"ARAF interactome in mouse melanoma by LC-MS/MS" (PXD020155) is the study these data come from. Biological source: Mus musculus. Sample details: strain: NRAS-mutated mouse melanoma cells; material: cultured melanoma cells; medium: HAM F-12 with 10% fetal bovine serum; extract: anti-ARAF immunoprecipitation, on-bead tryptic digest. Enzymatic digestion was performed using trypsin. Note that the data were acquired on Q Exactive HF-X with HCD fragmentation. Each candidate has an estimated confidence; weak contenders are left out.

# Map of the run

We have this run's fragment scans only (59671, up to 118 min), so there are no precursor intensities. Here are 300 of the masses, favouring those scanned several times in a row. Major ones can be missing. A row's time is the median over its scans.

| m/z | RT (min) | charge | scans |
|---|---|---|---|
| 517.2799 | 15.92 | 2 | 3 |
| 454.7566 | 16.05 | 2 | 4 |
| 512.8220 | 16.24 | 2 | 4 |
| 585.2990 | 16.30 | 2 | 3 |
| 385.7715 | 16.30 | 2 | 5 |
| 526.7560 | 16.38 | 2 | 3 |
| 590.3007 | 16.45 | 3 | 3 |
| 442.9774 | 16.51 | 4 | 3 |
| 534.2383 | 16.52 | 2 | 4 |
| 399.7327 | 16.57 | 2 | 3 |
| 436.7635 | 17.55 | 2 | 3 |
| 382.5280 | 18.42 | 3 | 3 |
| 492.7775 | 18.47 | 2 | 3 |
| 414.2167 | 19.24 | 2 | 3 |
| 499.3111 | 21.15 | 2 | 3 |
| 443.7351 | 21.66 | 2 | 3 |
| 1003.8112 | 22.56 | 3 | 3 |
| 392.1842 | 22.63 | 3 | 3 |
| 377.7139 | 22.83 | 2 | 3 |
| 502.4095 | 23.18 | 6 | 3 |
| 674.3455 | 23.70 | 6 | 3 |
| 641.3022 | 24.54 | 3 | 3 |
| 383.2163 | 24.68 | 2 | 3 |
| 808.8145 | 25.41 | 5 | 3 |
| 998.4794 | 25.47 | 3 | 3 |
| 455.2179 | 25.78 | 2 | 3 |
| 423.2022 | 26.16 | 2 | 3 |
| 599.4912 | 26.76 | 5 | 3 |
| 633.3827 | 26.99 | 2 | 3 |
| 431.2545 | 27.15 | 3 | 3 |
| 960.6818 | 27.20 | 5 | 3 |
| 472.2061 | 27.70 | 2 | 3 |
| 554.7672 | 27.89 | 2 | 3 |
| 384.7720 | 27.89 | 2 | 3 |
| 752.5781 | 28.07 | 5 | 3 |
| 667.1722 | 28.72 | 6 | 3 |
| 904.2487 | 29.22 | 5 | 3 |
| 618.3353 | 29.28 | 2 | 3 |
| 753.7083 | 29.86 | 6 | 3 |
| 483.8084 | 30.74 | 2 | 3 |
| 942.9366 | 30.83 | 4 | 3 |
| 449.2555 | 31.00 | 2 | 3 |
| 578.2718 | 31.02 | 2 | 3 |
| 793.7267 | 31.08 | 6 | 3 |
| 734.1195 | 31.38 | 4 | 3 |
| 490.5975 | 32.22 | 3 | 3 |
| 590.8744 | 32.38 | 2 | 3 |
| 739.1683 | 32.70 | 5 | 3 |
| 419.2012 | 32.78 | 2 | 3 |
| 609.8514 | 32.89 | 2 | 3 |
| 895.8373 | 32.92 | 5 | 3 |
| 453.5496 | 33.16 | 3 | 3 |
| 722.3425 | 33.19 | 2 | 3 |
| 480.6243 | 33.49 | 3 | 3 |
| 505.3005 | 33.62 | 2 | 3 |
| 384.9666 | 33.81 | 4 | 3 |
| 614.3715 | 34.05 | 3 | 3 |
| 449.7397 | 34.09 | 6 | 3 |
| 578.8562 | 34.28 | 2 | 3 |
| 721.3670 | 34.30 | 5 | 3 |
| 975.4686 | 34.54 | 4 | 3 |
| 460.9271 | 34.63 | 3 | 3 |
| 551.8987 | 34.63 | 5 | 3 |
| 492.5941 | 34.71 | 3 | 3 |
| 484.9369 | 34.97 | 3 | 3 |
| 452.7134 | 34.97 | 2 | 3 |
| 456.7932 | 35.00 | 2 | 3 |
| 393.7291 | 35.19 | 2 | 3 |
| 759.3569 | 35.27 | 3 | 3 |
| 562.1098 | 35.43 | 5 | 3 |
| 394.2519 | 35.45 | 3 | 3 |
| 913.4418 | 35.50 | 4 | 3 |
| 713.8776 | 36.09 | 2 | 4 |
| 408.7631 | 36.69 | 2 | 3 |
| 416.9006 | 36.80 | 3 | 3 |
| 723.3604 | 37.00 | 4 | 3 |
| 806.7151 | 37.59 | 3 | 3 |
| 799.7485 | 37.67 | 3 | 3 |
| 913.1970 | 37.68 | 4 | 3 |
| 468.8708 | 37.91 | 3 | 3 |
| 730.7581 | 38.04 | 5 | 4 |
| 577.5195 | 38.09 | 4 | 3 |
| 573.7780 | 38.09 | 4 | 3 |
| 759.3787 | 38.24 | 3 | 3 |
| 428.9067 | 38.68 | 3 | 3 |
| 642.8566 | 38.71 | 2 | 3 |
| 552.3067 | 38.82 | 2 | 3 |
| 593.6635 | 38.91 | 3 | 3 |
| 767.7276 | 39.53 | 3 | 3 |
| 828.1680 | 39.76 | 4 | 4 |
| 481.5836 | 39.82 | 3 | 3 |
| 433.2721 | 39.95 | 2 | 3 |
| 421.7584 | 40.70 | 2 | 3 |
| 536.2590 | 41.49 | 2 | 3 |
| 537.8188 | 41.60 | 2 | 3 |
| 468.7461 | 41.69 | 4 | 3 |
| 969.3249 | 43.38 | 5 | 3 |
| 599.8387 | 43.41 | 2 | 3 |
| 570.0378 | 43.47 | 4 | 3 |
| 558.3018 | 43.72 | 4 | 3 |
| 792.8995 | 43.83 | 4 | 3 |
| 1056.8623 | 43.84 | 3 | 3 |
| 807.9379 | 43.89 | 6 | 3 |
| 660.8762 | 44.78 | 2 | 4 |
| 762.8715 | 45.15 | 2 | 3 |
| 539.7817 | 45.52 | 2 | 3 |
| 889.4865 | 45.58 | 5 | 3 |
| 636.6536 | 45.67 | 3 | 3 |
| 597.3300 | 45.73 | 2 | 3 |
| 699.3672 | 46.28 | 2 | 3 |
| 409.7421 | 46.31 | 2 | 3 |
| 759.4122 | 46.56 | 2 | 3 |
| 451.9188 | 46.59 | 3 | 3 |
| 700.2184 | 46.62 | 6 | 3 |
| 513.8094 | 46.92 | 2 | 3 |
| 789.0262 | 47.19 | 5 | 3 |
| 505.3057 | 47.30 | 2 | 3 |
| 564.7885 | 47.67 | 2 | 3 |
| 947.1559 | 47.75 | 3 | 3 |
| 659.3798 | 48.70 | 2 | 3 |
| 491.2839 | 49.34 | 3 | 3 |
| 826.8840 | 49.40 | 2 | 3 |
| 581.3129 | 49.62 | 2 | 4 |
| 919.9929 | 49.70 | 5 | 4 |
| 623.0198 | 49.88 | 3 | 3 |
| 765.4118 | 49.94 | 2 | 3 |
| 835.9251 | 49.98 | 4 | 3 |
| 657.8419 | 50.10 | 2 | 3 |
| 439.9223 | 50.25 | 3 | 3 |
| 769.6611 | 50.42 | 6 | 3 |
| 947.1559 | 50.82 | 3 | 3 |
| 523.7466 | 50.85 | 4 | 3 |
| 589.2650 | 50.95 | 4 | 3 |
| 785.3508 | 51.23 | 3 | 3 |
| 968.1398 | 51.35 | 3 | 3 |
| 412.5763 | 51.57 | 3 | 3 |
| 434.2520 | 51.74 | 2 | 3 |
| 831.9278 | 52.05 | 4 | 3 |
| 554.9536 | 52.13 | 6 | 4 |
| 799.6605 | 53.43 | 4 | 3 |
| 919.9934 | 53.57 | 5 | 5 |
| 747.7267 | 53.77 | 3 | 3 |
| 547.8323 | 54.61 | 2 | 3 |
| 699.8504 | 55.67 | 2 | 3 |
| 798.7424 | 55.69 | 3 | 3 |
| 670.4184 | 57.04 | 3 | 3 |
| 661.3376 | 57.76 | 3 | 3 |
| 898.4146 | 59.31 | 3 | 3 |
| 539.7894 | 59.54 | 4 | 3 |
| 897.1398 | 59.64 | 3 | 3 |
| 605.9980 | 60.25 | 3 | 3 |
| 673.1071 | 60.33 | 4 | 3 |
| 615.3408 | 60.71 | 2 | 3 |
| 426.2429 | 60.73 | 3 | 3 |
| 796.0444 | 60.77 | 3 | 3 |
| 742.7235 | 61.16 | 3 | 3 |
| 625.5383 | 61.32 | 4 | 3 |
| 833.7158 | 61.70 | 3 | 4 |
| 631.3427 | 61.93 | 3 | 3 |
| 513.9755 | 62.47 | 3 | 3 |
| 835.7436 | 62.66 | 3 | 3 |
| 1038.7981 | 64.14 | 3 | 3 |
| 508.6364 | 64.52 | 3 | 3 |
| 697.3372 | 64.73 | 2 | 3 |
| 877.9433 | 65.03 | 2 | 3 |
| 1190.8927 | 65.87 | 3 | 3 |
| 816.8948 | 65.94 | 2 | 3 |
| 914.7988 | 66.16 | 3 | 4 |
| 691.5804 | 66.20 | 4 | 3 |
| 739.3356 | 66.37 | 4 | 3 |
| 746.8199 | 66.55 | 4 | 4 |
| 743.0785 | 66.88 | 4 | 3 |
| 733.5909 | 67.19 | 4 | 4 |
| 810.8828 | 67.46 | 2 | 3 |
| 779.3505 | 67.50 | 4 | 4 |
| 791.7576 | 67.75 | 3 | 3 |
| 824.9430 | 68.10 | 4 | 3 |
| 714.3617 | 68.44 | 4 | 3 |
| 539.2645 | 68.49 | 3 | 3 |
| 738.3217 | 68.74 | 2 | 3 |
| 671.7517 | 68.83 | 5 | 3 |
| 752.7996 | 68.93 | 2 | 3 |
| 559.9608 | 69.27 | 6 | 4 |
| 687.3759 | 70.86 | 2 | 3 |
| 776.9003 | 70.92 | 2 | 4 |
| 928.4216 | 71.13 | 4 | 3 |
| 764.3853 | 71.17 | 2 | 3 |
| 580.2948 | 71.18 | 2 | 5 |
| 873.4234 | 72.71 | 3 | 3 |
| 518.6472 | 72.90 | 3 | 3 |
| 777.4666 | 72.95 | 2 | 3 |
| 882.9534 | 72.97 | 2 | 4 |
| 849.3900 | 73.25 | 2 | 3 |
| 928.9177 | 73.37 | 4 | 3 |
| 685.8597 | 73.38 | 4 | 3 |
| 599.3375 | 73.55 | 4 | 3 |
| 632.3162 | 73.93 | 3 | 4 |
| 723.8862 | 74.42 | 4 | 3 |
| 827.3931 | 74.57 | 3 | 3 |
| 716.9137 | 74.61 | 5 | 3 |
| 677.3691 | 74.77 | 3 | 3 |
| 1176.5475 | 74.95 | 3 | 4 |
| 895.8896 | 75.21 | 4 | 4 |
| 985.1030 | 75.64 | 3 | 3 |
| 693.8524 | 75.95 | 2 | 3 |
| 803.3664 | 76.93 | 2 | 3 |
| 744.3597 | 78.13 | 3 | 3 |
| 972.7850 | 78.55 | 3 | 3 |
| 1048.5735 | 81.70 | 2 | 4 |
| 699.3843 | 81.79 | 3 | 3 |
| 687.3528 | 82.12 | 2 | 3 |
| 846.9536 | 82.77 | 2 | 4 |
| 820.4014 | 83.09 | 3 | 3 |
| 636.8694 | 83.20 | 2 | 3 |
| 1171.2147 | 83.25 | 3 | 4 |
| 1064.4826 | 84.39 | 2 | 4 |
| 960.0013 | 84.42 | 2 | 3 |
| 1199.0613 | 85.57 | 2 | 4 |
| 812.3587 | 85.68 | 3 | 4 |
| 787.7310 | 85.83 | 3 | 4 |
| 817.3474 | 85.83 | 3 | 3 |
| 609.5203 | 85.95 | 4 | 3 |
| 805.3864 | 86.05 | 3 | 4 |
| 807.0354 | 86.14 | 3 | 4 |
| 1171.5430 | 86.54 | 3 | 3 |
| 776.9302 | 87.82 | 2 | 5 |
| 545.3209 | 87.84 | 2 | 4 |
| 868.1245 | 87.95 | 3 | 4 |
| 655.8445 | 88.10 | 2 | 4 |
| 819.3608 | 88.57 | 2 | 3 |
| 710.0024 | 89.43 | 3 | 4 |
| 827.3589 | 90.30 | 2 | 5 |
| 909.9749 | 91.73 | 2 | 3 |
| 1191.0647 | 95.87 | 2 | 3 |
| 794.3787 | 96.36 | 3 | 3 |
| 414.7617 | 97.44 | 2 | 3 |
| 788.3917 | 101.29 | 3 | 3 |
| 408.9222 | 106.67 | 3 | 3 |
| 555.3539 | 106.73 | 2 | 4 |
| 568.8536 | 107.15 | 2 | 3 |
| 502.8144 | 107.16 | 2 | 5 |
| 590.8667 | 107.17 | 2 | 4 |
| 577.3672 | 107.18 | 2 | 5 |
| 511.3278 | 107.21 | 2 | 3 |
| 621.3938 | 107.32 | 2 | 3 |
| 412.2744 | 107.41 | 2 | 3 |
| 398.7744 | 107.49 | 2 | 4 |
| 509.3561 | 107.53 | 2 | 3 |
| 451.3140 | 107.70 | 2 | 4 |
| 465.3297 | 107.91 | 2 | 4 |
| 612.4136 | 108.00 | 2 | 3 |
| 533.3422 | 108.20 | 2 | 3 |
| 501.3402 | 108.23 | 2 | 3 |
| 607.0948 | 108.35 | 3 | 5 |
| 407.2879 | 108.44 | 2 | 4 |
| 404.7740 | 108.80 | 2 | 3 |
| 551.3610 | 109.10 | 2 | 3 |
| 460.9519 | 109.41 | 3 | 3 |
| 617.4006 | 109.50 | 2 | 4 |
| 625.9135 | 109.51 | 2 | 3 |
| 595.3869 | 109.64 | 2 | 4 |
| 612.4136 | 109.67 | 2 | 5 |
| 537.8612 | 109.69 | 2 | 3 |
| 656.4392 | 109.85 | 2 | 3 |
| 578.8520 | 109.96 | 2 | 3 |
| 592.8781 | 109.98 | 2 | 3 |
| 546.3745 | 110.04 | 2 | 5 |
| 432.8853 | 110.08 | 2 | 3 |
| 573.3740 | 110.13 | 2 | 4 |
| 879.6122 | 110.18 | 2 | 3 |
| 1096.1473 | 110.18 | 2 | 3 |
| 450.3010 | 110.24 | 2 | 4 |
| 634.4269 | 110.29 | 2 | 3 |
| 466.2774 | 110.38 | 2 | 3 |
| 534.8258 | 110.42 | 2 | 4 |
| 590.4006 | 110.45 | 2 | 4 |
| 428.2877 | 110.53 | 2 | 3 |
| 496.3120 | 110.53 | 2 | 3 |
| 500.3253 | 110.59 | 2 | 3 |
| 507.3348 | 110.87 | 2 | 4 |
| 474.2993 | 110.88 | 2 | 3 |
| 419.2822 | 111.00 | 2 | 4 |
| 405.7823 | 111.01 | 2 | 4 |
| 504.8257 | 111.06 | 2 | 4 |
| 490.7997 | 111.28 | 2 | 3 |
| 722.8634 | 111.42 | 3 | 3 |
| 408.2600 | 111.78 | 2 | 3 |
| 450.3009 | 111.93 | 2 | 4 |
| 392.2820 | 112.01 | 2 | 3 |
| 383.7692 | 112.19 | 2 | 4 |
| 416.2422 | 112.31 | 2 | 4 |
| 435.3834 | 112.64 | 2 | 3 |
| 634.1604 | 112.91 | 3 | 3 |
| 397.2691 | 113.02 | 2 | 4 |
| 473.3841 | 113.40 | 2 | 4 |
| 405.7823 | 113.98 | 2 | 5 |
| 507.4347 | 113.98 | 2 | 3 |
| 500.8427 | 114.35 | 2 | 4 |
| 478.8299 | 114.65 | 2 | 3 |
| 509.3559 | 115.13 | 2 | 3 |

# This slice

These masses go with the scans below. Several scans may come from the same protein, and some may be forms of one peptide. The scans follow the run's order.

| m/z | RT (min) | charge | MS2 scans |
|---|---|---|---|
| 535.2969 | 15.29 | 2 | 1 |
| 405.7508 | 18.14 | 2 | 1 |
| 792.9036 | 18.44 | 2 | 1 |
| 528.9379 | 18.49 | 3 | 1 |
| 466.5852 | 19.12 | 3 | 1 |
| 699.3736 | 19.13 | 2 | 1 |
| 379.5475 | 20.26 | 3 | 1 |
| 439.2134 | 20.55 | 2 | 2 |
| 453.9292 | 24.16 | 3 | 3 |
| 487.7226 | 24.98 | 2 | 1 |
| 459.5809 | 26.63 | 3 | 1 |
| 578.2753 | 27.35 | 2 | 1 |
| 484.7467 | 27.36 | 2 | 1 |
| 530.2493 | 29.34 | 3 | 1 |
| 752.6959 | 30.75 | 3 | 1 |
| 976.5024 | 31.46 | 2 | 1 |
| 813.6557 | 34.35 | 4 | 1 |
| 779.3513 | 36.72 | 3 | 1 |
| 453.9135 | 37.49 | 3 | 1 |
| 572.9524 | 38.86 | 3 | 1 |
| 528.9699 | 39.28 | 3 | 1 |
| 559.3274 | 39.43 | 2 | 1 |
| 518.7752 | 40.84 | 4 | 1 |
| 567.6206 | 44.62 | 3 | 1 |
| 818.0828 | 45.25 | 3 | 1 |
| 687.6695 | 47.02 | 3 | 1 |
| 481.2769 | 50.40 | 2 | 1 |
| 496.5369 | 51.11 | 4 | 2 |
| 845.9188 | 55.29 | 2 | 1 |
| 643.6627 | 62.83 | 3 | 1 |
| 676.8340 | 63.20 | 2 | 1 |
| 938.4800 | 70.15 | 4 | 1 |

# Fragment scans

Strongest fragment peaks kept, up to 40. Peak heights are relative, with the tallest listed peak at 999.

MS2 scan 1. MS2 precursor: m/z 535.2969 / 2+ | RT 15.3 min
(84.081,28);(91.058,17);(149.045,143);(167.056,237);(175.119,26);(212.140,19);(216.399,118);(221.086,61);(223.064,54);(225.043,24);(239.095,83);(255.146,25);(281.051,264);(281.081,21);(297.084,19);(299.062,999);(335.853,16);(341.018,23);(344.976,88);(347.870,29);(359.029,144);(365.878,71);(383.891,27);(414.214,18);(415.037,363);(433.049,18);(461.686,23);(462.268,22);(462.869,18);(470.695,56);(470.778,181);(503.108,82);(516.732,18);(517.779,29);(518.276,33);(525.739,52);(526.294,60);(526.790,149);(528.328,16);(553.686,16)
Candidates, best first:
#1 EQRQKQPR (confidence 50%)
From: Protein PRRC2C (Prrc2c, Q3TLH4), if the peptide is right
Labelled peaks:
84.081 imm K-NH3
175.119 y_1
255.146 y_2-NH3
414.214 b_3
462.268 y_7-NH3 2+
470.778 y_7 2+
526.294 precursor-H2O 2+
526.790 precursor-NH3 2+
528.328 y_4

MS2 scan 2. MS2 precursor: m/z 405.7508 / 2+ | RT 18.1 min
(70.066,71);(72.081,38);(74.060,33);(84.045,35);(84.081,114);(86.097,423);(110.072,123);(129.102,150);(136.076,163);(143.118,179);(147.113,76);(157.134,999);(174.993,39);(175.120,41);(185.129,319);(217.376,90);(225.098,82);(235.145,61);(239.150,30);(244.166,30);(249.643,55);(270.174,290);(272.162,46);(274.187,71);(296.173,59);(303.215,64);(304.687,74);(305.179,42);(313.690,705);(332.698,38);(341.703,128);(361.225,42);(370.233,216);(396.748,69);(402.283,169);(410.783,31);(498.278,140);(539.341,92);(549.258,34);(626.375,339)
Candidates, best first:
#1 KHLASVR (confidence 60%)
From: CCR4-NOT transcription complex subunit 4 (Cnot4, Q8BT14), if the peptide is right
Labelled peaks:
72.081 imm V
84.081 imm K-NH3
86.097 imm L/I
110.072 imm H
175.120 y_1
274.187 y_2
332.698 y_6-H2O 2+
341.703 y_6 2+
361.225 y_3
396.748 precursor-H2O 2+

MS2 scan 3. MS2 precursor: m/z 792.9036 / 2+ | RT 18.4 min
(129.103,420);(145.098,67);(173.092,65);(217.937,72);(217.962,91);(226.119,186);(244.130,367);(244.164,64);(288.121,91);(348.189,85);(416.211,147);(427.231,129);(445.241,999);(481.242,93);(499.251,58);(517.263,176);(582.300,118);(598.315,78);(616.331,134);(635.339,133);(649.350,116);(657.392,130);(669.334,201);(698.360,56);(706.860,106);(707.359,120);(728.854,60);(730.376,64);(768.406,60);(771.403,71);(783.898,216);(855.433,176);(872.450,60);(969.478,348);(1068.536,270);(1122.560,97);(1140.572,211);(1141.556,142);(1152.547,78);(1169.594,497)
Candidates, best first:
#1 ETLHLFNNVEPSGK (confidence 90%)
From: SCL-interrupting locus protein homolog (Stil, Q60988)
Labelled peaks:
129.103 y_1-H2O
481.242 b_4
499.251 y_5-H2O
517.263 y_5
598.315 y_6-H2O
616.331 y_6
730.376 y_7
783.898 precursor-H2O 2+
855.433 b_7
969.478 b_8
1068.536 b_9

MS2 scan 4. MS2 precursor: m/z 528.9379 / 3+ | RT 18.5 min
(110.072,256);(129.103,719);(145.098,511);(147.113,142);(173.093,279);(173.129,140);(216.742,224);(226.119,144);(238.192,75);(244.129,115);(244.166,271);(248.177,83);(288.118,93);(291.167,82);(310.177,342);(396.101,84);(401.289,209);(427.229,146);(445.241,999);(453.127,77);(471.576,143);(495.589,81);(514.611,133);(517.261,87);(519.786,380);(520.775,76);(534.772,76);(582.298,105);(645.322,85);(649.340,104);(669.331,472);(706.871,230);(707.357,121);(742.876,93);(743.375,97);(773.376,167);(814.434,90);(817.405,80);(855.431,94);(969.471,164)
The same neutral mass as scan 3, in a different charge state and at about the same time. Recurring here: scan 3's b_7, b_8 and y_5.
Candidates, best first:
#1 ETLHLFNNVEPSGK (confidence 90%)
From: SCL-interrupting locus protein homolog (Stil, Q60988)
Labelled peaks:
110.072 imm H
129.103 y_1-H2O
147.113 y_1
291.167 y_3
517.261 y_5
534.772 b_9 2+
855.431 b_7
969.471 b_8

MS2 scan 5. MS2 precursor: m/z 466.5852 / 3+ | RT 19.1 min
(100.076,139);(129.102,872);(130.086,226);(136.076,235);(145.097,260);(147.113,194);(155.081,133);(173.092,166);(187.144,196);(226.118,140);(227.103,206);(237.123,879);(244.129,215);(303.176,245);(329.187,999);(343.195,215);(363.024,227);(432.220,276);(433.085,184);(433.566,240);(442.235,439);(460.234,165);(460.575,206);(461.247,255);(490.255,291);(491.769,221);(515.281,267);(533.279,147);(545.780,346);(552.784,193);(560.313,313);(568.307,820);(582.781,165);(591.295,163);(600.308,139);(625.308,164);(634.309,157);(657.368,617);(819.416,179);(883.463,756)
Candidates, best first:
#1 ATDKVPEPKEQR (confidence 99%)
From: Protein PRRC2C (Prrc2c, Q3TLH4)
Labelled peaks:
145.097 a_2
155.081 b_2-H2O
173.092 b_2
303.176 y_2
329.187 y_5 2+
343.195 internal DKV
432.220 y_3
442.235 y_7 2+
460.575 precursor-H2O 3+
491.769 y_8 2+
515.281 b_5
560.313 y_4
657.368 y_5
883.463 y_7

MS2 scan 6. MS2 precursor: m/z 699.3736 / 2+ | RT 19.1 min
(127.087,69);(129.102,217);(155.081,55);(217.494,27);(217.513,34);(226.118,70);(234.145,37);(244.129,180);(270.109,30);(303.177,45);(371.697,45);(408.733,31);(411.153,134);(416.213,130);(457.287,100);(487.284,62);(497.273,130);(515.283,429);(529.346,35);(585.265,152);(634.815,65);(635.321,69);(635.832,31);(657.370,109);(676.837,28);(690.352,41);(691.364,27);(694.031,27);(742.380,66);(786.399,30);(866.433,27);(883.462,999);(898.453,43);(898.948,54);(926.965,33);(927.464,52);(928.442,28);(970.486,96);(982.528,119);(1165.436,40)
Same neutral mass as scan 5, in a different charge state and at about the same time. Recurring here: scan 5's b_5, y_2, y_5 and y_7.
Candidates, best first:
#1 ATDKVPEPKEQR (confidence 90%)
From: Protein PRRC2C (Prrc2c, Q3TLH4)
Labelled peaks:
155.081 b_2-H2O
244.129 internal DK
270.109 b_3-H2O
303.177 y_2
416.213 b_4
487.284 a_5
497.273 b_5-H2O
515.283 b_5
657.370 y_5
786.399 y_6
866.433 y_7-NH3
883.462 y_7
982.528 y_8

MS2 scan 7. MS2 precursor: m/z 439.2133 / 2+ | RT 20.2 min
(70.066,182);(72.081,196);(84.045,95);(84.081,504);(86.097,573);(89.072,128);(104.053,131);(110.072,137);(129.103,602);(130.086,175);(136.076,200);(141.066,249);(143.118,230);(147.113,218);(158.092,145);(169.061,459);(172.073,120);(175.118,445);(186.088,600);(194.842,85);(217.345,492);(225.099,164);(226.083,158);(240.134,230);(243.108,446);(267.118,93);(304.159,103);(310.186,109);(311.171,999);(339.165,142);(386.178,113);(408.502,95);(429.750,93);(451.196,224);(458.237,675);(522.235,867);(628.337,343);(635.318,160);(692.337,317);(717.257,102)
Candidates, best first:
#1 ANGLAM(ox)ER (confidence 99%)
From: Arf-GAP with GTPase, ANK repeat and PH domain-containing protein 3 (Agap3, Q8VHH5)
Labelled peaks:
84.045 imm E-H2O
86.097 imm L/I
104.053 imm M
158.092 a_2
169.061 b_2-NH3
172.073 internal NG
175.118 y_1
186.088 b_2
225.099 b_3-H2O
226.083 b_3-NH3
243.108 b_3
304.159 y_2
339.165 b_4-NH3
451.196 y_3
458.237 y_4-CH4SO
522.235 y_4
628.337 y_6-CH4SO
635.318 y_5
692.337 y_6

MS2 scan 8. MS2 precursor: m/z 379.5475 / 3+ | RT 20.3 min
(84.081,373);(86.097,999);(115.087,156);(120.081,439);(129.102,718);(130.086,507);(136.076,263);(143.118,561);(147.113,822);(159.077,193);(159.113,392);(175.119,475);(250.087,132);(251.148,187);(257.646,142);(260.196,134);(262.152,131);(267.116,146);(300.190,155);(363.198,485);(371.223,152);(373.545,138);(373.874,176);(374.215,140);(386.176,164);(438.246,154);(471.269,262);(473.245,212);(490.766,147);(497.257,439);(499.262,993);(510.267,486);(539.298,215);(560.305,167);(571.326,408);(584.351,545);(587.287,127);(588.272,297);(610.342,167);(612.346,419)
Candidates, best first:
#1 RRSNLFTSR (confidence 50%)
#2 RRSNIFTSR (confidence 50%)
The I/L forms fit the peaks equally well.
From: Arf-GAP with GTPase, ANK repeat and PH domain-containing protein 3 (Agap3, Q8VHH5) (or a close relative)
Labelled peaks, taking the likeliest candidate:
86.097 imm L/I
120.081 imm F
175.119 y_1
257.646 b_4 2+
262.152 y_2
363.198 y_3
373.545 precursor-H2O 3+
373.874 precursor-NH3 3+
438.246 b_7 2+
471.269 internal RSNL
473.245 b_8-NH3 2+
490.766 y_8 2+
497.257 b_4-NH3
510.267 y_4
610.342 b_5-NH3

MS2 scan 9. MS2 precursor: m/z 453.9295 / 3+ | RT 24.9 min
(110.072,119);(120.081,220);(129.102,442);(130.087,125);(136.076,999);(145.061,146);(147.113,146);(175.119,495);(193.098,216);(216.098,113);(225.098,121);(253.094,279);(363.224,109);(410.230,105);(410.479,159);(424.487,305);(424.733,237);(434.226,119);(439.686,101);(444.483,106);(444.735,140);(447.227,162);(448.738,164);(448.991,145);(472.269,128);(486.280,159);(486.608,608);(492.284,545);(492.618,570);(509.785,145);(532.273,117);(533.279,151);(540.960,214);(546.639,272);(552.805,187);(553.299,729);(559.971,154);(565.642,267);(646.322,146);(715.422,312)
Candidates, best first:
#1 SQTSKLPPRFAK (confidence 90%)
From: Protein PRRC2C (Prrc2c, Q3TLH4)
Labelled peaks:
120.081 imm F
129.102 y_1-H2O
130.087 y_1-NH3
147.113 y_1
216.098 b_2
532.273 b_5
715.422 y_6

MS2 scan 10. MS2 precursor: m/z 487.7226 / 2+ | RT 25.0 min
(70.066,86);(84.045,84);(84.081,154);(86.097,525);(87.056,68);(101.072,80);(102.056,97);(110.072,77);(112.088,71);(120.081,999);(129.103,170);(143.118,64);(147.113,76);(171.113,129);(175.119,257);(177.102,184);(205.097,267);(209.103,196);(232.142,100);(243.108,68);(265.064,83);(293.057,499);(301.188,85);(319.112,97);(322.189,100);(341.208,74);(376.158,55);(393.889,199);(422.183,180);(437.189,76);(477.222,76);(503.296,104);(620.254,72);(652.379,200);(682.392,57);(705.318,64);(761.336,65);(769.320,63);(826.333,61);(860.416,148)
Candidates, best first: unknown

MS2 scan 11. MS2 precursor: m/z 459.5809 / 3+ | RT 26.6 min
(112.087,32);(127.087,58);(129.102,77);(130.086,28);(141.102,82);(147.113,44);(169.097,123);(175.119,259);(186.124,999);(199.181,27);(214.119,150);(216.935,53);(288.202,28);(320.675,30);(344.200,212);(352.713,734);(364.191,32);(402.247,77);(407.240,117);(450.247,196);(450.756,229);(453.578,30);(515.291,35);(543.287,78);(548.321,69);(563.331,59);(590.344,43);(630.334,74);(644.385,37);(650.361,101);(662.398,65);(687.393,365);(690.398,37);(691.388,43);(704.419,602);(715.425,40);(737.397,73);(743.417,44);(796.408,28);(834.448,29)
Candidates, best first:
#1 RKEEPSSIFQR (confidence 99%)
From: Mediator of RNA polymerase II transcription subunit 6 (Med6, Q921D4)
Labelled peaks:
112.087 imm R-NH3
175.119 y_1
320.675 b_5 2+
364.191 b_6 2+
450.247 y_3
453.578 precursor-H2O 3+
515.291 a_4
543.287 b_4
563.331 y_4
650.361 y_5
737.397 y_6
834.448 y_7

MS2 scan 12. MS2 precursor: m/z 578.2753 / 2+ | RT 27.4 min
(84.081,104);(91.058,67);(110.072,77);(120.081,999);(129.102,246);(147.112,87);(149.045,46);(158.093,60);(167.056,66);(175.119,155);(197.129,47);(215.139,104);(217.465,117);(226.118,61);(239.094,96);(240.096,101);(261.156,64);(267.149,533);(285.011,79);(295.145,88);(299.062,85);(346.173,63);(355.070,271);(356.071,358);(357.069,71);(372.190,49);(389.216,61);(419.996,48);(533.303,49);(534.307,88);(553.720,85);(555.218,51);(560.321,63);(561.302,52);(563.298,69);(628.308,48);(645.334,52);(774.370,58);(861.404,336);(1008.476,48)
Candidates, best first:
#1 FFSEQQQNK (confidence 99%)
From: Protein PRRC2C (Prrc2c, Q3TLH4)
Labelled peaks:
84.081 imm K-NH3
120.081 imm F
129.102 y_1-H2O
147.112 y_1
261.156 y_2
267.149 a_2
295.145 b_2
372.190 y_3-NH3
389.216 y_3
628.308 y_5-NH3
645.334 y_5
774.370 y_6
861.404 y_7
1008.476 y_8

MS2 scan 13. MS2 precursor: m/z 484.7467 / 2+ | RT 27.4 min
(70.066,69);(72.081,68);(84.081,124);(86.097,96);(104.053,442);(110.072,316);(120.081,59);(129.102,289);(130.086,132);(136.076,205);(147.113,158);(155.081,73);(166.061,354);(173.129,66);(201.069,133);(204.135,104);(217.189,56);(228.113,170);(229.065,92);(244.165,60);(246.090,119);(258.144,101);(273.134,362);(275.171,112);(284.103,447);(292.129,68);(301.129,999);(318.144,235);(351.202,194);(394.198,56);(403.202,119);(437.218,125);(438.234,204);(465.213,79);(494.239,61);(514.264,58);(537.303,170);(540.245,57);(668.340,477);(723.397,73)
Candidates, best first:
#1 MNSVVYQK (confidence 99%)
From: Protein PRRC2C (Prrc2c, Q3TLH4)
Labelled peaks:
72.081 imm V
84.081 imm K-NH3
104.053 imm M
129.102 y_1-H2O
130.086 y_1-NH3
136.076 imm Y
147.113 y_1
229.065 b_2-NH3
246.090 b_2
258.144 y_2-NH3
275.171 y_2
438.234 y_3
537.303 y_4
723.397 y_6

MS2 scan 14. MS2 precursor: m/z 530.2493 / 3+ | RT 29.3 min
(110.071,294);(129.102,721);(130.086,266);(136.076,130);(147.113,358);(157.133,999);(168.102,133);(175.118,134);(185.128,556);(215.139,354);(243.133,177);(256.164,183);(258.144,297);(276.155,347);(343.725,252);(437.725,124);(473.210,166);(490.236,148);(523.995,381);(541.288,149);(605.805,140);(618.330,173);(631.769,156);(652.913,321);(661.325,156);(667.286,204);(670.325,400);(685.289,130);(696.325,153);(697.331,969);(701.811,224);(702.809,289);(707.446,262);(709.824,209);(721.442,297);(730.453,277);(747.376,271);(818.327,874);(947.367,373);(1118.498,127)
Candidates, best first:
#1 ALAAGGYDVEKNNSR with an aluminium ion in place of three protons (+23.958 Da); the site is not settled (confidence 90%)
From: Histone H1.5 (H1-5, P43276)
Labelled peaks:
136.076 imm Y
157.133 a_2
175.118 y_1
185.128 b_2
256.164 b_3
473.210 y_4-NH3
490.236 y_4
618.330 y_5
631.769 y_11 2+
667.286 y_12 2+
702.809 y_13 2+
747.376 y_6

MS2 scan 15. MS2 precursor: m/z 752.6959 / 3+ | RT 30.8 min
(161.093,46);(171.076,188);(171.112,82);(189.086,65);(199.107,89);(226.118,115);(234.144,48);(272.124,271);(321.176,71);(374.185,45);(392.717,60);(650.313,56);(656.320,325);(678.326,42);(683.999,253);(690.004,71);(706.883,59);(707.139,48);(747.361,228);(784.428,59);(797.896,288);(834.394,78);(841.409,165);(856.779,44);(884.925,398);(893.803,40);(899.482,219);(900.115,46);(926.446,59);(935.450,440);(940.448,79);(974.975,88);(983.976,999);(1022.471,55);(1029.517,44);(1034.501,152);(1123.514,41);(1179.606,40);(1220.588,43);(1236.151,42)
Candidates, best first:
#1 STTPTSSPFRATSTSPNSQSSK (confidence 99%)
From: Protein PRRC2C (Prrc2c, Q3TLH4)
Labelled peaks:
161.093 y_3 2+
171.076 b_2-H2O
171.112 internal TP-CO
189.086 b_2
199.107 internal TP
234.144 y_2
272.124 b_3-H2O
321.176 y_3
374.185 y_7 2+
650.313 y_6
656.320 y_19 3+
690.004 y_20 3+
747.361 y_7
797.896 y_15 2+
834.394 y_8
841.409 y_16 2+
884.925 y_17 2+
926.446 y_18-H2O 2+
935.450 y_9
974.975 y_19-H2O 2+
983.976 y_19 2+
1022.471 y_10
1034.501 y_20 2+
1123.514 y_11

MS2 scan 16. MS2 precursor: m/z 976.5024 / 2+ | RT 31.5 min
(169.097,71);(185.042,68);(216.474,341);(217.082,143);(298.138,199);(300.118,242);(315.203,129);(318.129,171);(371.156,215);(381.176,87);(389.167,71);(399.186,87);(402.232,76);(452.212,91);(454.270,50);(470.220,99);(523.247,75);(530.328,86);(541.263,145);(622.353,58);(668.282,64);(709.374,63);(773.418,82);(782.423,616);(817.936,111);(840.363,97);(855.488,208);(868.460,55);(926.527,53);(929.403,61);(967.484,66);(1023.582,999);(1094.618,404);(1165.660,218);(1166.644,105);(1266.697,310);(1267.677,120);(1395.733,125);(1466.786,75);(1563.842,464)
Candidates, best first:
#1 SETAPAETAAPAPVEKSPAK (confidence 99%)
From: Histone H1.5 (H1-5, P43276)
Labelled peaks:
169.097 internal AP
217.082 b_2
298.138 internal PAE
300.118 b_3-H2O
315.203 y_3
318.129 b_3
371.156 b_4-H2O
389.167 b_4
399.186 internal ETAP
402.232 y_4
470.220 internal PAETA
530.328 y_5
541.263 internal PAETAA
622.353 internal PAPVEK
668.282 b_7-H2O
773.418 y_16-H2O 2+
782.423 y_16 2+
817.936 y_17 2+
840.363 b_9-H2O
855.488 y_8
868.460 y_18 2+
926.527 y_9
967.484 precursor-H2O 2+
1023.582 y_10
1094.618 y_11
1165.660 y_12
1266.697 y_13
1395.733 y_14
1466.786 y_15
1563.842 y_16

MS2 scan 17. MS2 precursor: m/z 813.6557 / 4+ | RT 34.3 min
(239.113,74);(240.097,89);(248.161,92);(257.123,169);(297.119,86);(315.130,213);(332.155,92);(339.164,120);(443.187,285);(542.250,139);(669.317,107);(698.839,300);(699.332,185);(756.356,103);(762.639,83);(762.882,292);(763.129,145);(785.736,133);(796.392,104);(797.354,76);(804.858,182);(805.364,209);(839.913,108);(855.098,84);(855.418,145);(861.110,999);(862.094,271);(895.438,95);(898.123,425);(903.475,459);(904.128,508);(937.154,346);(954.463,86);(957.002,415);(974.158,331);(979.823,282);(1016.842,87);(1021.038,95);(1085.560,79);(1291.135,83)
Candidates, best first:
#1 DAQQVEPEGQEKPSPAVVRSTDPETAKETK (confidence 90%)
From: Protein PRRC2C (Prrc2c, Q3TLH4)
Labelled peaks:
248.161 y_2
257.123 internal QQ
297.119 b_3-H2O
315.130 b_3
443.187 b_4
542.250 b_5
669.317 internal PEGQEK
785.736 y_22 3+
861.110 y_24 3+
903.475 y_8
904.128 y_25 3+
937.154 y_26 3+
957.002 y_18 2+
979.823 y_27 3+
1021.038 y_19 2+
1085.560 y_20 2+
1291.135 y_24 2+

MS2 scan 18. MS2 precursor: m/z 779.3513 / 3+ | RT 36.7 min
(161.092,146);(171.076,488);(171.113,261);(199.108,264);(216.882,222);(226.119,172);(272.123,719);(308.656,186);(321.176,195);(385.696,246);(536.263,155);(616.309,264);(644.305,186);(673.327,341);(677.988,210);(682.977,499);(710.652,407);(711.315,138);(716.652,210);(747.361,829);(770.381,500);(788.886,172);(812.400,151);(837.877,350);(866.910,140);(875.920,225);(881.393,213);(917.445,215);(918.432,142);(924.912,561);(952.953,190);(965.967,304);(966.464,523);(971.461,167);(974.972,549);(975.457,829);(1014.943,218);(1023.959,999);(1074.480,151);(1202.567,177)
Relative to scan 15, this peptide measures about 79.97 Da heavier. Recurring here: that scan's y_3, y_3 2+ and y_7. Moved by the same mass, divided by the ion's charge: scan 15's y_15 2+ to 837.877, y_16 2+ to 881.393, y_17 2+ to 924.912, y_19 2+ to 1023.959, y_19 3+ to 682.977.
Candidates, best first:
#1 STTPTSSPFRATSTS(ph)PNSQSSK (confidence 70%)
#2 STTPTSSPFRATST(ph)SPNSQSSK (confidence 10%)
#3 STTPTSSPFRATS(ph)TSPNSQSSK (confidence 10%)
The site of the modification is ambiguous.
From: Protein PRRC2C (Prrc2c, Q3TLH4)
Labelled peaks, taking the likeliest candidate:
161.092 y_3 2+
171.076 b_2-H2O
171.113 internal TP-CO
199.108 internal TP
272.123 b_3-H2O
321.176 y_3
536.263 y_5
682.977 y_19 3+
716.652 y_20 3+
747.361 y_7
788.886 y_15-H3PO4 2+
837.877 y_15 2+
875.920 y_17-H3PO4 2+
881.393 y_16 2+
924.912 y_17 2+
974.972 y_19-H3PO4 2+
1014.943 y_19-H2O 2+
1023.959 y_19 2+
1074.480 y_20 2+

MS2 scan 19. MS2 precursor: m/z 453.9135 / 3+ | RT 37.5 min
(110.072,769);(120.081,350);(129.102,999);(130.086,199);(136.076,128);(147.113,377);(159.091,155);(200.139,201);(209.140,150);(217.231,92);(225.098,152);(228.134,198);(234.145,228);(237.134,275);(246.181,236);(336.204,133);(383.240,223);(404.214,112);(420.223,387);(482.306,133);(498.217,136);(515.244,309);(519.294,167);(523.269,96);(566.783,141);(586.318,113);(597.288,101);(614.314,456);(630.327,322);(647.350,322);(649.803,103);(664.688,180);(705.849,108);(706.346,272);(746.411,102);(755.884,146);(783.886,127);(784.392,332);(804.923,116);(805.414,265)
Candidates, best first:
#1 KEEQVVQVWSK (confidence 99%)
From: Protein PRRC2C (Prrc2c, Q3TLH4)
Labelled peaks:
129.102 y_1-H2O
130.086 y_1-NH3
147.113 y_1
159.091 imm W
234.145 y_2
420.223 y_3
498.217 b_4-NH3
515.244 b_4
519.294 y_4
586.318 a_5
597.288 b_5-NH3
614.314 b_5
630.327 y_5-NH3
647.350 y_5

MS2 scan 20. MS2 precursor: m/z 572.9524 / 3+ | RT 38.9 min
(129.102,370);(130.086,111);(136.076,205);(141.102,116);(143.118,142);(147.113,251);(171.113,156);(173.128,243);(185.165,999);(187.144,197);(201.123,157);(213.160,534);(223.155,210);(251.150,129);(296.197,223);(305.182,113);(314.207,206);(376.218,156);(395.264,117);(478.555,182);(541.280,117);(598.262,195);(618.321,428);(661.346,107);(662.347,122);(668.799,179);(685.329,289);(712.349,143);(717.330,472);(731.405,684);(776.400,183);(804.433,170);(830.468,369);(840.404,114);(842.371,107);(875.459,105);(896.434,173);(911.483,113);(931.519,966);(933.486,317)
Candidates, best first:
#1 GLIPAGTQHSM(ox)MATTGK (confidence 45%)
#2 GLIPAGTQHSMM(ox)ATTGK (confidence 45%)
The site of the modification is ambiguous.
From: Protein PRRC2C (Prrc2c, Q3TLH4)
Labelled peaks, taking the likeliest candidate:
129.102 y_1-H2O
130.086 y_1-NH3
143.118 a_2
147.113 y_1
171.113 b_2
305.182 y_3
478.555 y_14 3+
668.799 y_13 2+
685.329 y_14-CH4SO 2+
717.330 y_14 2+
842.371 y_8
875.459 b_9
Looks chimeric with: VLTVINQTQK (2+), giving b_2 213.160, b_3 314.207, y_3 376.218, y_5 618.321, y_6 731.405, y_7 830.468, y_8 931.519

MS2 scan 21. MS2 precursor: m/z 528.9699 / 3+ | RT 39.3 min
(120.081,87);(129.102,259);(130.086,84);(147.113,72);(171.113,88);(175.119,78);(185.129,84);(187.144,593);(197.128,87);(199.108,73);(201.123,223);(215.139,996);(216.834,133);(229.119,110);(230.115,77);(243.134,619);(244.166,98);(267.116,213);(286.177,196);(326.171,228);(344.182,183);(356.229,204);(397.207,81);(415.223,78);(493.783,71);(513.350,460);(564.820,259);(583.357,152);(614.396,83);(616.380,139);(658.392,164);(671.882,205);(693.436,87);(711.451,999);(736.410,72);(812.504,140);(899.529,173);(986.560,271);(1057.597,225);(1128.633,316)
Candidates, best first:
#1 IETIAASSTPTPIRK (confidence 99%)
From: Arf-GAP with GTPase, ANK repeat and PH domain-containing protein 3 (Agap3, Q8VHH5)
Labelled peaks:
129.102 y_1-H2O
130.086 y_1-NH3
147.113 y_1
171.113 internal TP-CO
185.129 internal IA
199.108 internal TP
215.139 a_2
230.115 internal AAS
243.134 b_2
286.177 internal TIA
326.171 b_3-H2O
344.182 b_3
356.229 y_6 2+
397.207 internal TPTP
493.783 y_9 2+
513.350 y_4
564.820 y_11 2+
614.396 y_5
671.882 y_13 2+
693.436 y_6-H2O
711.451 y_6
736.410 y_14 2+
812.504 y_7
899.529 y_8
986.560 y_9
1057.597 y_10
1128.633 y_11

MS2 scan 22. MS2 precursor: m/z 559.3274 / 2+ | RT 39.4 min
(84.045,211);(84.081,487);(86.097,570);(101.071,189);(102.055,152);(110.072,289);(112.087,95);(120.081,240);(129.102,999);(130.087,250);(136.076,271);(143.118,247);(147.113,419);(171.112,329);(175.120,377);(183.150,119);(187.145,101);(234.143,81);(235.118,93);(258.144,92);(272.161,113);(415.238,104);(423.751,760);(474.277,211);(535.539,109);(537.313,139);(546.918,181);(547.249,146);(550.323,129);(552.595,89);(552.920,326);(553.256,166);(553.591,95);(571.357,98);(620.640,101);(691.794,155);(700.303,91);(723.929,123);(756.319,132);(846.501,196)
Candidates, best first:
#1 GLTPLAYARR (confidence 90%)
From: Arf-GAP with GTPase, ANK repeat and PH domain-containing protein 3 (Agap3, Q8VHH5)
Labelled peaks:
86.097 imm L/I
112.087 imm R-NH3
136.076 imm Y
143.118 a_2
171.112 b_2
175.120 y_1
272.161 b_3
415.238 y_7-NH3 2+
423.751 y_7 2+
474.277 y_8 2+
550.323 precursor-H2O 2+
846.501 y_7

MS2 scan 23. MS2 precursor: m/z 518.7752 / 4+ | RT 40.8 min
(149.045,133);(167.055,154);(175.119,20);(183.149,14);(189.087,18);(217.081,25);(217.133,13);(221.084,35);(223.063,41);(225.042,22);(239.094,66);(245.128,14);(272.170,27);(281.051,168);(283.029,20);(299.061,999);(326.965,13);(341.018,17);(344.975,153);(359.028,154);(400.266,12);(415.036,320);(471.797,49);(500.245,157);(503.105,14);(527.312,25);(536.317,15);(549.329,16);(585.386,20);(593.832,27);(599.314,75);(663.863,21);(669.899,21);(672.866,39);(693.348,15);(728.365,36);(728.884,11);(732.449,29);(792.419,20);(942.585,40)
Candidates, best first:
#1 RDLDVEGTDEPIFGKKPR (confidence 99%)
From: Exosome RNA helicase MTR4 (Mtrex, Q9CZU3)
Labelled peaks:
175.119 y_1
272.170 y_2
400.266 y_3
471.797 y_8 2+
500.245 b_4
527.312 y_9-H2O 2+
536.317 y_9 2+
585.386 y_5
593.832 y_10 2+
599.314 b_5
663.863 y_12-H2O 2+
672.866 y_12 2+
732.449 y_6
942.585 y_8

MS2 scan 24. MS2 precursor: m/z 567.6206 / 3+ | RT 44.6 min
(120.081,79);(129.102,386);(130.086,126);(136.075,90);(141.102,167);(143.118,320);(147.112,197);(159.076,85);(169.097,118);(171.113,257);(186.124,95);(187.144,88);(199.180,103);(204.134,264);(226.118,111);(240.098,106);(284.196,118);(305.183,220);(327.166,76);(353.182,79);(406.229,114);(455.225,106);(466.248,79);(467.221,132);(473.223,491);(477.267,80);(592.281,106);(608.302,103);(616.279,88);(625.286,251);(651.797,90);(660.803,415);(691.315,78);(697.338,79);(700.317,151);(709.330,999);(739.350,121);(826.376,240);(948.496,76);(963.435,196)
Candidates, best first:
#1 GLIPAGTQHSMMATTGK (confidence 99%)
From: Protein PRRC2C (Prrc2c, Q3TLH4)
Labelled peaks:
129.102 y_1-H2O
130.086 y_1-NH3
141.102 internal PA-CO
143.118 a_2
147.112 y_1
159.076 internal GT
169.097 internal PA
171.113 b_2
186.124 y_2-H2O
204.134 y_2
226.118 internal PAG
284.196 b_3
305.183 y_3
327.166 internal PAGT
406.229 y_4
455.225 internal PAGTQ
473.223 y_14 3+
477.267 y_5
592.281 internal PAGTQH
608.302 y_6
616.279 y_12-H2O 2+
625.286 y_12 2+
651.797 y_13-H2O 2+
660.803 y_13 2+
709.330 y_14 2+
739.350 y_7
826.376 y_8
963.435 y_9

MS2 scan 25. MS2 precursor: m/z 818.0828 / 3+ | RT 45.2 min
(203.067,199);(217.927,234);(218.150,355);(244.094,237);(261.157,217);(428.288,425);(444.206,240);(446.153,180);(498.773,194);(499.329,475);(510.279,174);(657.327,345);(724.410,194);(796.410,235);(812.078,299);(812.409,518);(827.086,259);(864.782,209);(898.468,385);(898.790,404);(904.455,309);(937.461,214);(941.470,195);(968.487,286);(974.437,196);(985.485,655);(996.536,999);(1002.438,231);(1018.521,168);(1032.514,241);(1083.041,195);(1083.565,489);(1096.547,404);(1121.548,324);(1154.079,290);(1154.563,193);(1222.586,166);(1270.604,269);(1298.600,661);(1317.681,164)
Candidates, best first:
#1 QRAEVLQSTQRFFSEQQQNK (confidence 90%)
From: Protein PRRC2C (Prrc2c, Q3TLH4)
Labelled peaks:
261.157 y_2
812.078 precursor-H2O 3+
812.409 precursor-NH3 3+
904.455 b_15 2+
968.487 b_16 2+
1032.514 b_17 2+
1096.547 b_18 2+
1154.079 y_19-NH3 2+
Looks chimeric with: SDNEETLGRPAQPPNAGESPHSPGVEDAPIAK (4+), giving b_2 203.067, y_2 218.150, y_4 428.288, b_4 446.153, y_10 996.536, y_11 1083.565, b_12 1298.600, y_13 1317.681

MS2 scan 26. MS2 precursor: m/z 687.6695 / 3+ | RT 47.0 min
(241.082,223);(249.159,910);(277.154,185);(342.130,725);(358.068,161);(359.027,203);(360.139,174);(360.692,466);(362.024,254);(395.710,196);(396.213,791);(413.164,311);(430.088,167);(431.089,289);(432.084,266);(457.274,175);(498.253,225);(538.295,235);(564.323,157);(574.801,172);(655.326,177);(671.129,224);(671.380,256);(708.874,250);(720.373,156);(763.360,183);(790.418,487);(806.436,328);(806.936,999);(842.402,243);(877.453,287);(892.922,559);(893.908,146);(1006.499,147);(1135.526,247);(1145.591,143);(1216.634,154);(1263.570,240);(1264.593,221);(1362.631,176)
Candidates, best first:
#1 YLTGTYVQEESPEGGRFK (confidence 90%)
From: Arf-GAP with GTPase, ANK repeat and PH domain-containing protein 3 (Agap3, Q8VHH5) (or a close relative)
Labelled peaks:
249.159 a_2
277.154 b_2
395.710 y_7 2+
564.323 y_5
763.360 y_13 2+
790.418 y_7
842.402 y_15 2+
877.453 y_8
892.922 y_16 2+
1006.499 y_9
1135.526 y_10

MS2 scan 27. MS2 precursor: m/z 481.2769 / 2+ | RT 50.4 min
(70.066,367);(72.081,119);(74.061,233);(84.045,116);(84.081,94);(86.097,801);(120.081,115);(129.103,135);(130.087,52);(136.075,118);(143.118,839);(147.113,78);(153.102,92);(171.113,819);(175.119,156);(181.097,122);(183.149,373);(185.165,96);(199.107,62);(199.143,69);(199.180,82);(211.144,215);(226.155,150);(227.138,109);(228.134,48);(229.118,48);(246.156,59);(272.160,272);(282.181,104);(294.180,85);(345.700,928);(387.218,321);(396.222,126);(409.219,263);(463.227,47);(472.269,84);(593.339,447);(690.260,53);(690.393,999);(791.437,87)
Compared with scan 22, the neutral mass is about 156.10 Da lighter. The peaks in common include scan 22's b_2, b_3 and y_1. Moved by the same mass, divided by the ion's charge: scan 22's y_7 to 690.393 (y_6 here), y_7 2+ to 345.700 (y_6 2+ here), y_8 2+ to 396.222 (y_7 2+ here).
Candidates, best first:
#1 GLTPLAYAR (confidence 99%)
From: Arf-GAP with GTPase, ANK repeat and PH domain-containing protein 3 (Agap3, Q8VHH5)
Labelled peaks:
70.066 imm P
74.061 imm T
86.097 imm L/I
136.075 imm Y
143.118 a_2
153.102 b_2-H2O
171.113 b_2
175.119 y_1
181.097 internal TP-H2O
183.149 internal PL-CO
199.107 internal TP
211.144 internal PL
246.156 y_2
272.160 b_3
282.181 internal PLA
345.700 y_6 2+
387.218 y_7-H2O 2+
396.222 y_7 2+
409.219 y_3
463.227 y_4-NH3
472.269 precursor-H2O 2+
593.339 y_5
690.393 y_6
791.437 y_7

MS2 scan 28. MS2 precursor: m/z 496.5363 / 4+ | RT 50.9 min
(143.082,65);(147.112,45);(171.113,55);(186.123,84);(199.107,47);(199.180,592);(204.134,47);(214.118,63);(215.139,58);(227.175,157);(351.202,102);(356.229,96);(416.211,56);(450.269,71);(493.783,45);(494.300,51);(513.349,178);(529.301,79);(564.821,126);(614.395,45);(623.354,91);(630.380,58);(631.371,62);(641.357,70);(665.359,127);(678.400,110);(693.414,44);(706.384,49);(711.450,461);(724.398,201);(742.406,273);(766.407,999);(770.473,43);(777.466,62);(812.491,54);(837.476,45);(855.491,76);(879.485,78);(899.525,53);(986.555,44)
Relative to scan 21, this peptide measures about 398.23 Da heavier. Shared peaks include scan 21's y_5, y_6, y_6 2+, y_7, y_8, y_9, y_9 2+ and y_11 2+. Shifted by that mass: that scan's b_2 to 641.357 (b_5 here), b_3 to 742.406 (b_6 here).
Candidates, best first:
#1 ELRIETIAASSTPTPIRK (confidence 99%)
From: Arf-GAP with GTPase, ANK repeat and PH domain-containing protein 3 (Agap3, Q8VHH5)
Labelled peaks:
143.082 internal AA
147.112 y_1
171.113 internal TP-CO
199.107 internal TP
215.139 a_2
356.229 y_6 2+
450.269 y_8 2+
493.783 y_9 2+
494.300 b_4-H2O
513.349 y_4
529.301 y_10 2+
564.821 y_11 2+
614.395 y_5
623.354 b_5-H2O
641.357 b_5
711.450 y_6
724.398 b_6-H2O
742.406 b_6
812.491 y_7
837.476 b_7-H2O
855.491 b_7
899.525 y_8
986.555 y_9
Looks chimeric with: LITSQVFGK (2+), giving y_2 204.134, b_2 227.175, y_3 351.202, y_6 665.359, y_7 766.407, y_8 879.485

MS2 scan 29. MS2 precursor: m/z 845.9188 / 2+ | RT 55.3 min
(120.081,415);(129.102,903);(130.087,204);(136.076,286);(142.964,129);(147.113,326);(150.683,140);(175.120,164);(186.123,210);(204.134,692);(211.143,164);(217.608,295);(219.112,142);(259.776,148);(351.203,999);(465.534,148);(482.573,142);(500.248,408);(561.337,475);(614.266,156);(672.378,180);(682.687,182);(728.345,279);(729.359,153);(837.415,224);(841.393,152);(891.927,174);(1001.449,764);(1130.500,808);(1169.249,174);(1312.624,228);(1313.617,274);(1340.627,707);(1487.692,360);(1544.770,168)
Compared with scan 23, this peptide measures about 381.25 Da lighter. The peaks in common include scan 23's b_4. Shifted by that mass: that scan's y_5 to 204.134 (y_2 here), y_6 to 351.203 (y_3 here), y_8 to 561.337 (y_5 here).
Candidates, best first:
#1 RDLDVEGTDEPIFGK (confidence 99%)
From: Exosome RNA helicase MTR4 (Mtrex, Q9CZU3)
Labelled peaks:
120.081 imm F
129.102 y_1-H2O
130.087 y_1-NH3
147.113 y_1
186.123 y_2-H2O
204.134 y_2
211.143 internal PI
351.203 y_3
500.248 b_4
561.337 y_5
614.266 b_11 2+
672.378 y_6-H2O
728.345 b_6
837.415 precursor-NH3 2+
1001.449 b_9
1130.500 b_10
1340.627 b_12
1487.692 b_13

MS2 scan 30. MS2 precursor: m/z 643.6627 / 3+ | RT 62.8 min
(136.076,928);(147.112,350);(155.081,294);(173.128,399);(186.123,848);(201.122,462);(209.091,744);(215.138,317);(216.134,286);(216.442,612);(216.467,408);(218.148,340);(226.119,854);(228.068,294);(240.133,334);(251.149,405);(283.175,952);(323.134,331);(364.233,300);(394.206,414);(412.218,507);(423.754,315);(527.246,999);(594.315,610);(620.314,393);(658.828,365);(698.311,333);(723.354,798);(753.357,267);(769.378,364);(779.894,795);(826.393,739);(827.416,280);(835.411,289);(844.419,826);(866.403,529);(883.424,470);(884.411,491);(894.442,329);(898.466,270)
Candidates, best first:
#1 AAVELEEPEDARIMLSR (confidence 90%)
From: Pre-mRNA-processing factor 6 (Prpf6, Q91YR7)
Labelled peaks:
423.754 y_7 2+
594.315 y_10 2+
658.828 y_11 2+
723.354 y_12 2+
769.378 b_14-NH3 2+
779.894 y_13 2+
835.411 y_14-H2O 2+
844.419 y_14 2+

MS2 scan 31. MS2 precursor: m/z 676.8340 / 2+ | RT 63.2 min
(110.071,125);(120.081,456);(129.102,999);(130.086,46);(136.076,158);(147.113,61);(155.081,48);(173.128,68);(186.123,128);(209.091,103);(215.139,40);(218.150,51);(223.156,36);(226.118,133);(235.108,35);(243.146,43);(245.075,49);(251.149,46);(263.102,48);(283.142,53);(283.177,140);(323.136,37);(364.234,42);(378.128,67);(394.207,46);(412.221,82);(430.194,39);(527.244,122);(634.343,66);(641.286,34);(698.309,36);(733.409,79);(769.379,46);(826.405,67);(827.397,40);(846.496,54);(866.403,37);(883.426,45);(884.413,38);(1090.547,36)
Candidates, best first:
#1 FDDELVESSLAK (confidence 99%)
From: Microspherule protein 1 (Mcrs1, Q99L90)
Labelled peaks:
120.081 imm F
129.102 y_1-H2O
130.086 y_1-NH3
147.113 y_1
218.150 y_2
235.108 a_2
263.102 b_2
378.128 b_3
634.343 y_6
733.409 y_7
846.496 y_8

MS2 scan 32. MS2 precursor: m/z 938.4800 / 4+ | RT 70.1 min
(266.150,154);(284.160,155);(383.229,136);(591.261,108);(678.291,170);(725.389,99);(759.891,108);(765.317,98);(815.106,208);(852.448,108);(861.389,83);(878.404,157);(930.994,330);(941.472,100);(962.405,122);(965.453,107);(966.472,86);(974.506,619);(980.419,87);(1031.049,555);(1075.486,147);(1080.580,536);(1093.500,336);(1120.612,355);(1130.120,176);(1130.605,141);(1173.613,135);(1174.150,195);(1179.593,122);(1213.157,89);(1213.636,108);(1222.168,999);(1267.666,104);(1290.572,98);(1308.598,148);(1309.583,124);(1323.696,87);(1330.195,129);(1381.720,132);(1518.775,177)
Candidates, best first:
#1 SQPAFM(ox)QSSLSQPSVVLSGTAIHNFPAVQHQELAK (confidence 90%)
From: Protein PRRC2C (Prrc2c, Q3TLH4)
Labelled peaks:
266.150 internal PSV-H2O
284.160 internal PSV
383.229 internal PSVV
591.261 internal PAFM(ox)Q
678.291 b_6
725.389 y_6
759.891 y_13 2+
815.106 y_23 3+
930.994 y_17 2+
962.405 b_9-H2O
974.506 y_18 2+
980.419 b_9
1031.049 y_19 2+
1075.486 b_10-H2O
1080.580 y_20 2+
1093.500 b_10
1120.612 y_10
1130.120 y_21 2+
1173.613 y_22 2+
1213.157 y_23-H2O 2+
1213.636 y_23-NH3 2+
1222.168 y_23 2+
1267.666 y_11
1290.572 b_12-H2O
1308.598 b_12
1381.720 y_12
1518.775 y_13

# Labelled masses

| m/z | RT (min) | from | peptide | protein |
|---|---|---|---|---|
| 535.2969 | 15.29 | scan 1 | EQRQKQPR (only a guess) | Prrc2c, if the peptide is right |
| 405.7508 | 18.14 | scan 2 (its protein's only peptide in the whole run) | KHLASVR (uncertain) | Cnot4, if the peptide is right (rests on one peptide) |
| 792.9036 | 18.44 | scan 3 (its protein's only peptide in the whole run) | ETLHLFNNVEPSGK | Stil (rests on one peptide) |
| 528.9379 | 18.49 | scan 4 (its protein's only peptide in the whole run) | ETLHLFNNVEPSGK | Stil (rests on one peptide) |
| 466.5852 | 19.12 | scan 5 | ATDKVPEPKEQR | Prrc2c |
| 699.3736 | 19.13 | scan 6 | ATDKVPEPKEQR | Prrc2c |
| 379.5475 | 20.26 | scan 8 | RRSNLFTSR (I or L uncertain) | Agap3 (or a close relative) |
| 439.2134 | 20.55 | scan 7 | ANGLAM(ox)ER | Agap3 |
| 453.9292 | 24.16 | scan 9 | SQTSKLPPRFAK | Prrc2c |
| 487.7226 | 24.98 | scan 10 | no label | - |
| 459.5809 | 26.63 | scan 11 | RKEEPSSIFQR | Med6 |
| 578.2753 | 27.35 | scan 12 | FFSEQQQNK | Prrc2c |
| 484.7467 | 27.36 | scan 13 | MNSVVYQK | Prrc2c |
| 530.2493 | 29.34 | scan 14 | ALAAGGYDVEKNNSR with an aluminium ion in place of three protons (+23.958 Da); the site is not settled | H1-5 |
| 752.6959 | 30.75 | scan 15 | STTPTSSPFRATSTSPNSQSSK | Prrc2c |
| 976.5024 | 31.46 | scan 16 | SETAPAETAAPAPVEKSPAK | H1-5 |
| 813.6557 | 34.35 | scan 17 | DAQQVEPEGQEKPSPAVVRSTDPETAKETK | Prrc2c |
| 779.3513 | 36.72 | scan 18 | STTPTSSPFRATSTS(ph)PNSQSSK (site uncertain) | Prrc2c |
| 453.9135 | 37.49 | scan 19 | KEEQVVQVWSK | Prrc2c |
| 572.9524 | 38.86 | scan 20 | GLIPAGTQHSM(ox)MATTGK (site uncertain) | Prrc2c |
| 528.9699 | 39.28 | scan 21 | IETIAASSTPTPIRK | Agap3 |
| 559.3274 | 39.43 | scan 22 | GLTPLAYARR | Agap3 |
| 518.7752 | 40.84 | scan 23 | RDLDVEGTDEPIFGKKPR | Mtrex |
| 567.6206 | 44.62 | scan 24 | GLIPAGTQHSMMATTGK | Prrc2c |
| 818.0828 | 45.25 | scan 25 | QRAEVLQSTQRFFSEQQQNK | Prrc2c |
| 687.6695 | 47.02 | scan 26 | YLTGTYVQEESPEGGRFK | Agap3 (or a close relative) |
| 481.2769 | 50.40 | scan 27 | GLTPLAYAR | Agap3 |
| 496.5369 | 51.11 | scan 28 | ELRIETIAASSTPTPIRK | Agap3 |
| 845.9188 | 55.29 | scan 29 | RDLDVEGTDEPIFGK | Mtrex |
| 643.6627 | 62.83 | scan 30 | AAVELEEPEDARIMLSR | Prpf6 |
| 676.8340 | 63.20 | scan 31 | FDDELVESSLAK | Mcrs1 |
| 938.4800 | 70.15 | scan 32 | SQPAFM(ox)QSSLSQPSVVLSGTAIHNFPAVQHQELAK | Prrc2c |

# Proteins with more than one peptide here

- Scans 5, 6, 9, 12, 13, 15, 17, 18, 19, 20, 24, 25 and 32: 10 peptides of Protein PRRC2C (Prrc2c, Q3TLH4). These scans cover residues 1674-1684, 1693-1704, 2028-2039, 2082-2111, 2421-2455, 2590-2606, 2632-2661 and 2765-2784 of its 2846 residues. Scan 1 may belong here too.
- Scans 7, 8, 21, 22, 26, 27 and 28: 7 peptides of Arf-GAP with GTPase, ANK repeat and PH domain-containing protein 3 (Agap3, Q8VHH5). These scans cover residues 146-163, 348-365, 369-377, 481-488 and 854-863 of its 910 residues. 2 of the peptides could also come from a close relative.
- Scans 14 and 16: 2 peptides of Histone H1.5 (H1-5, P43276). These scans cover residues 2-21 and 65-79 of its 223 residues.
- Scans 23 and 29: 2 peptides of Exosome RNA helicase MTR4 (Mtrex, Q9CZU3). These scans cover residues 62-79 of its 1040 residues.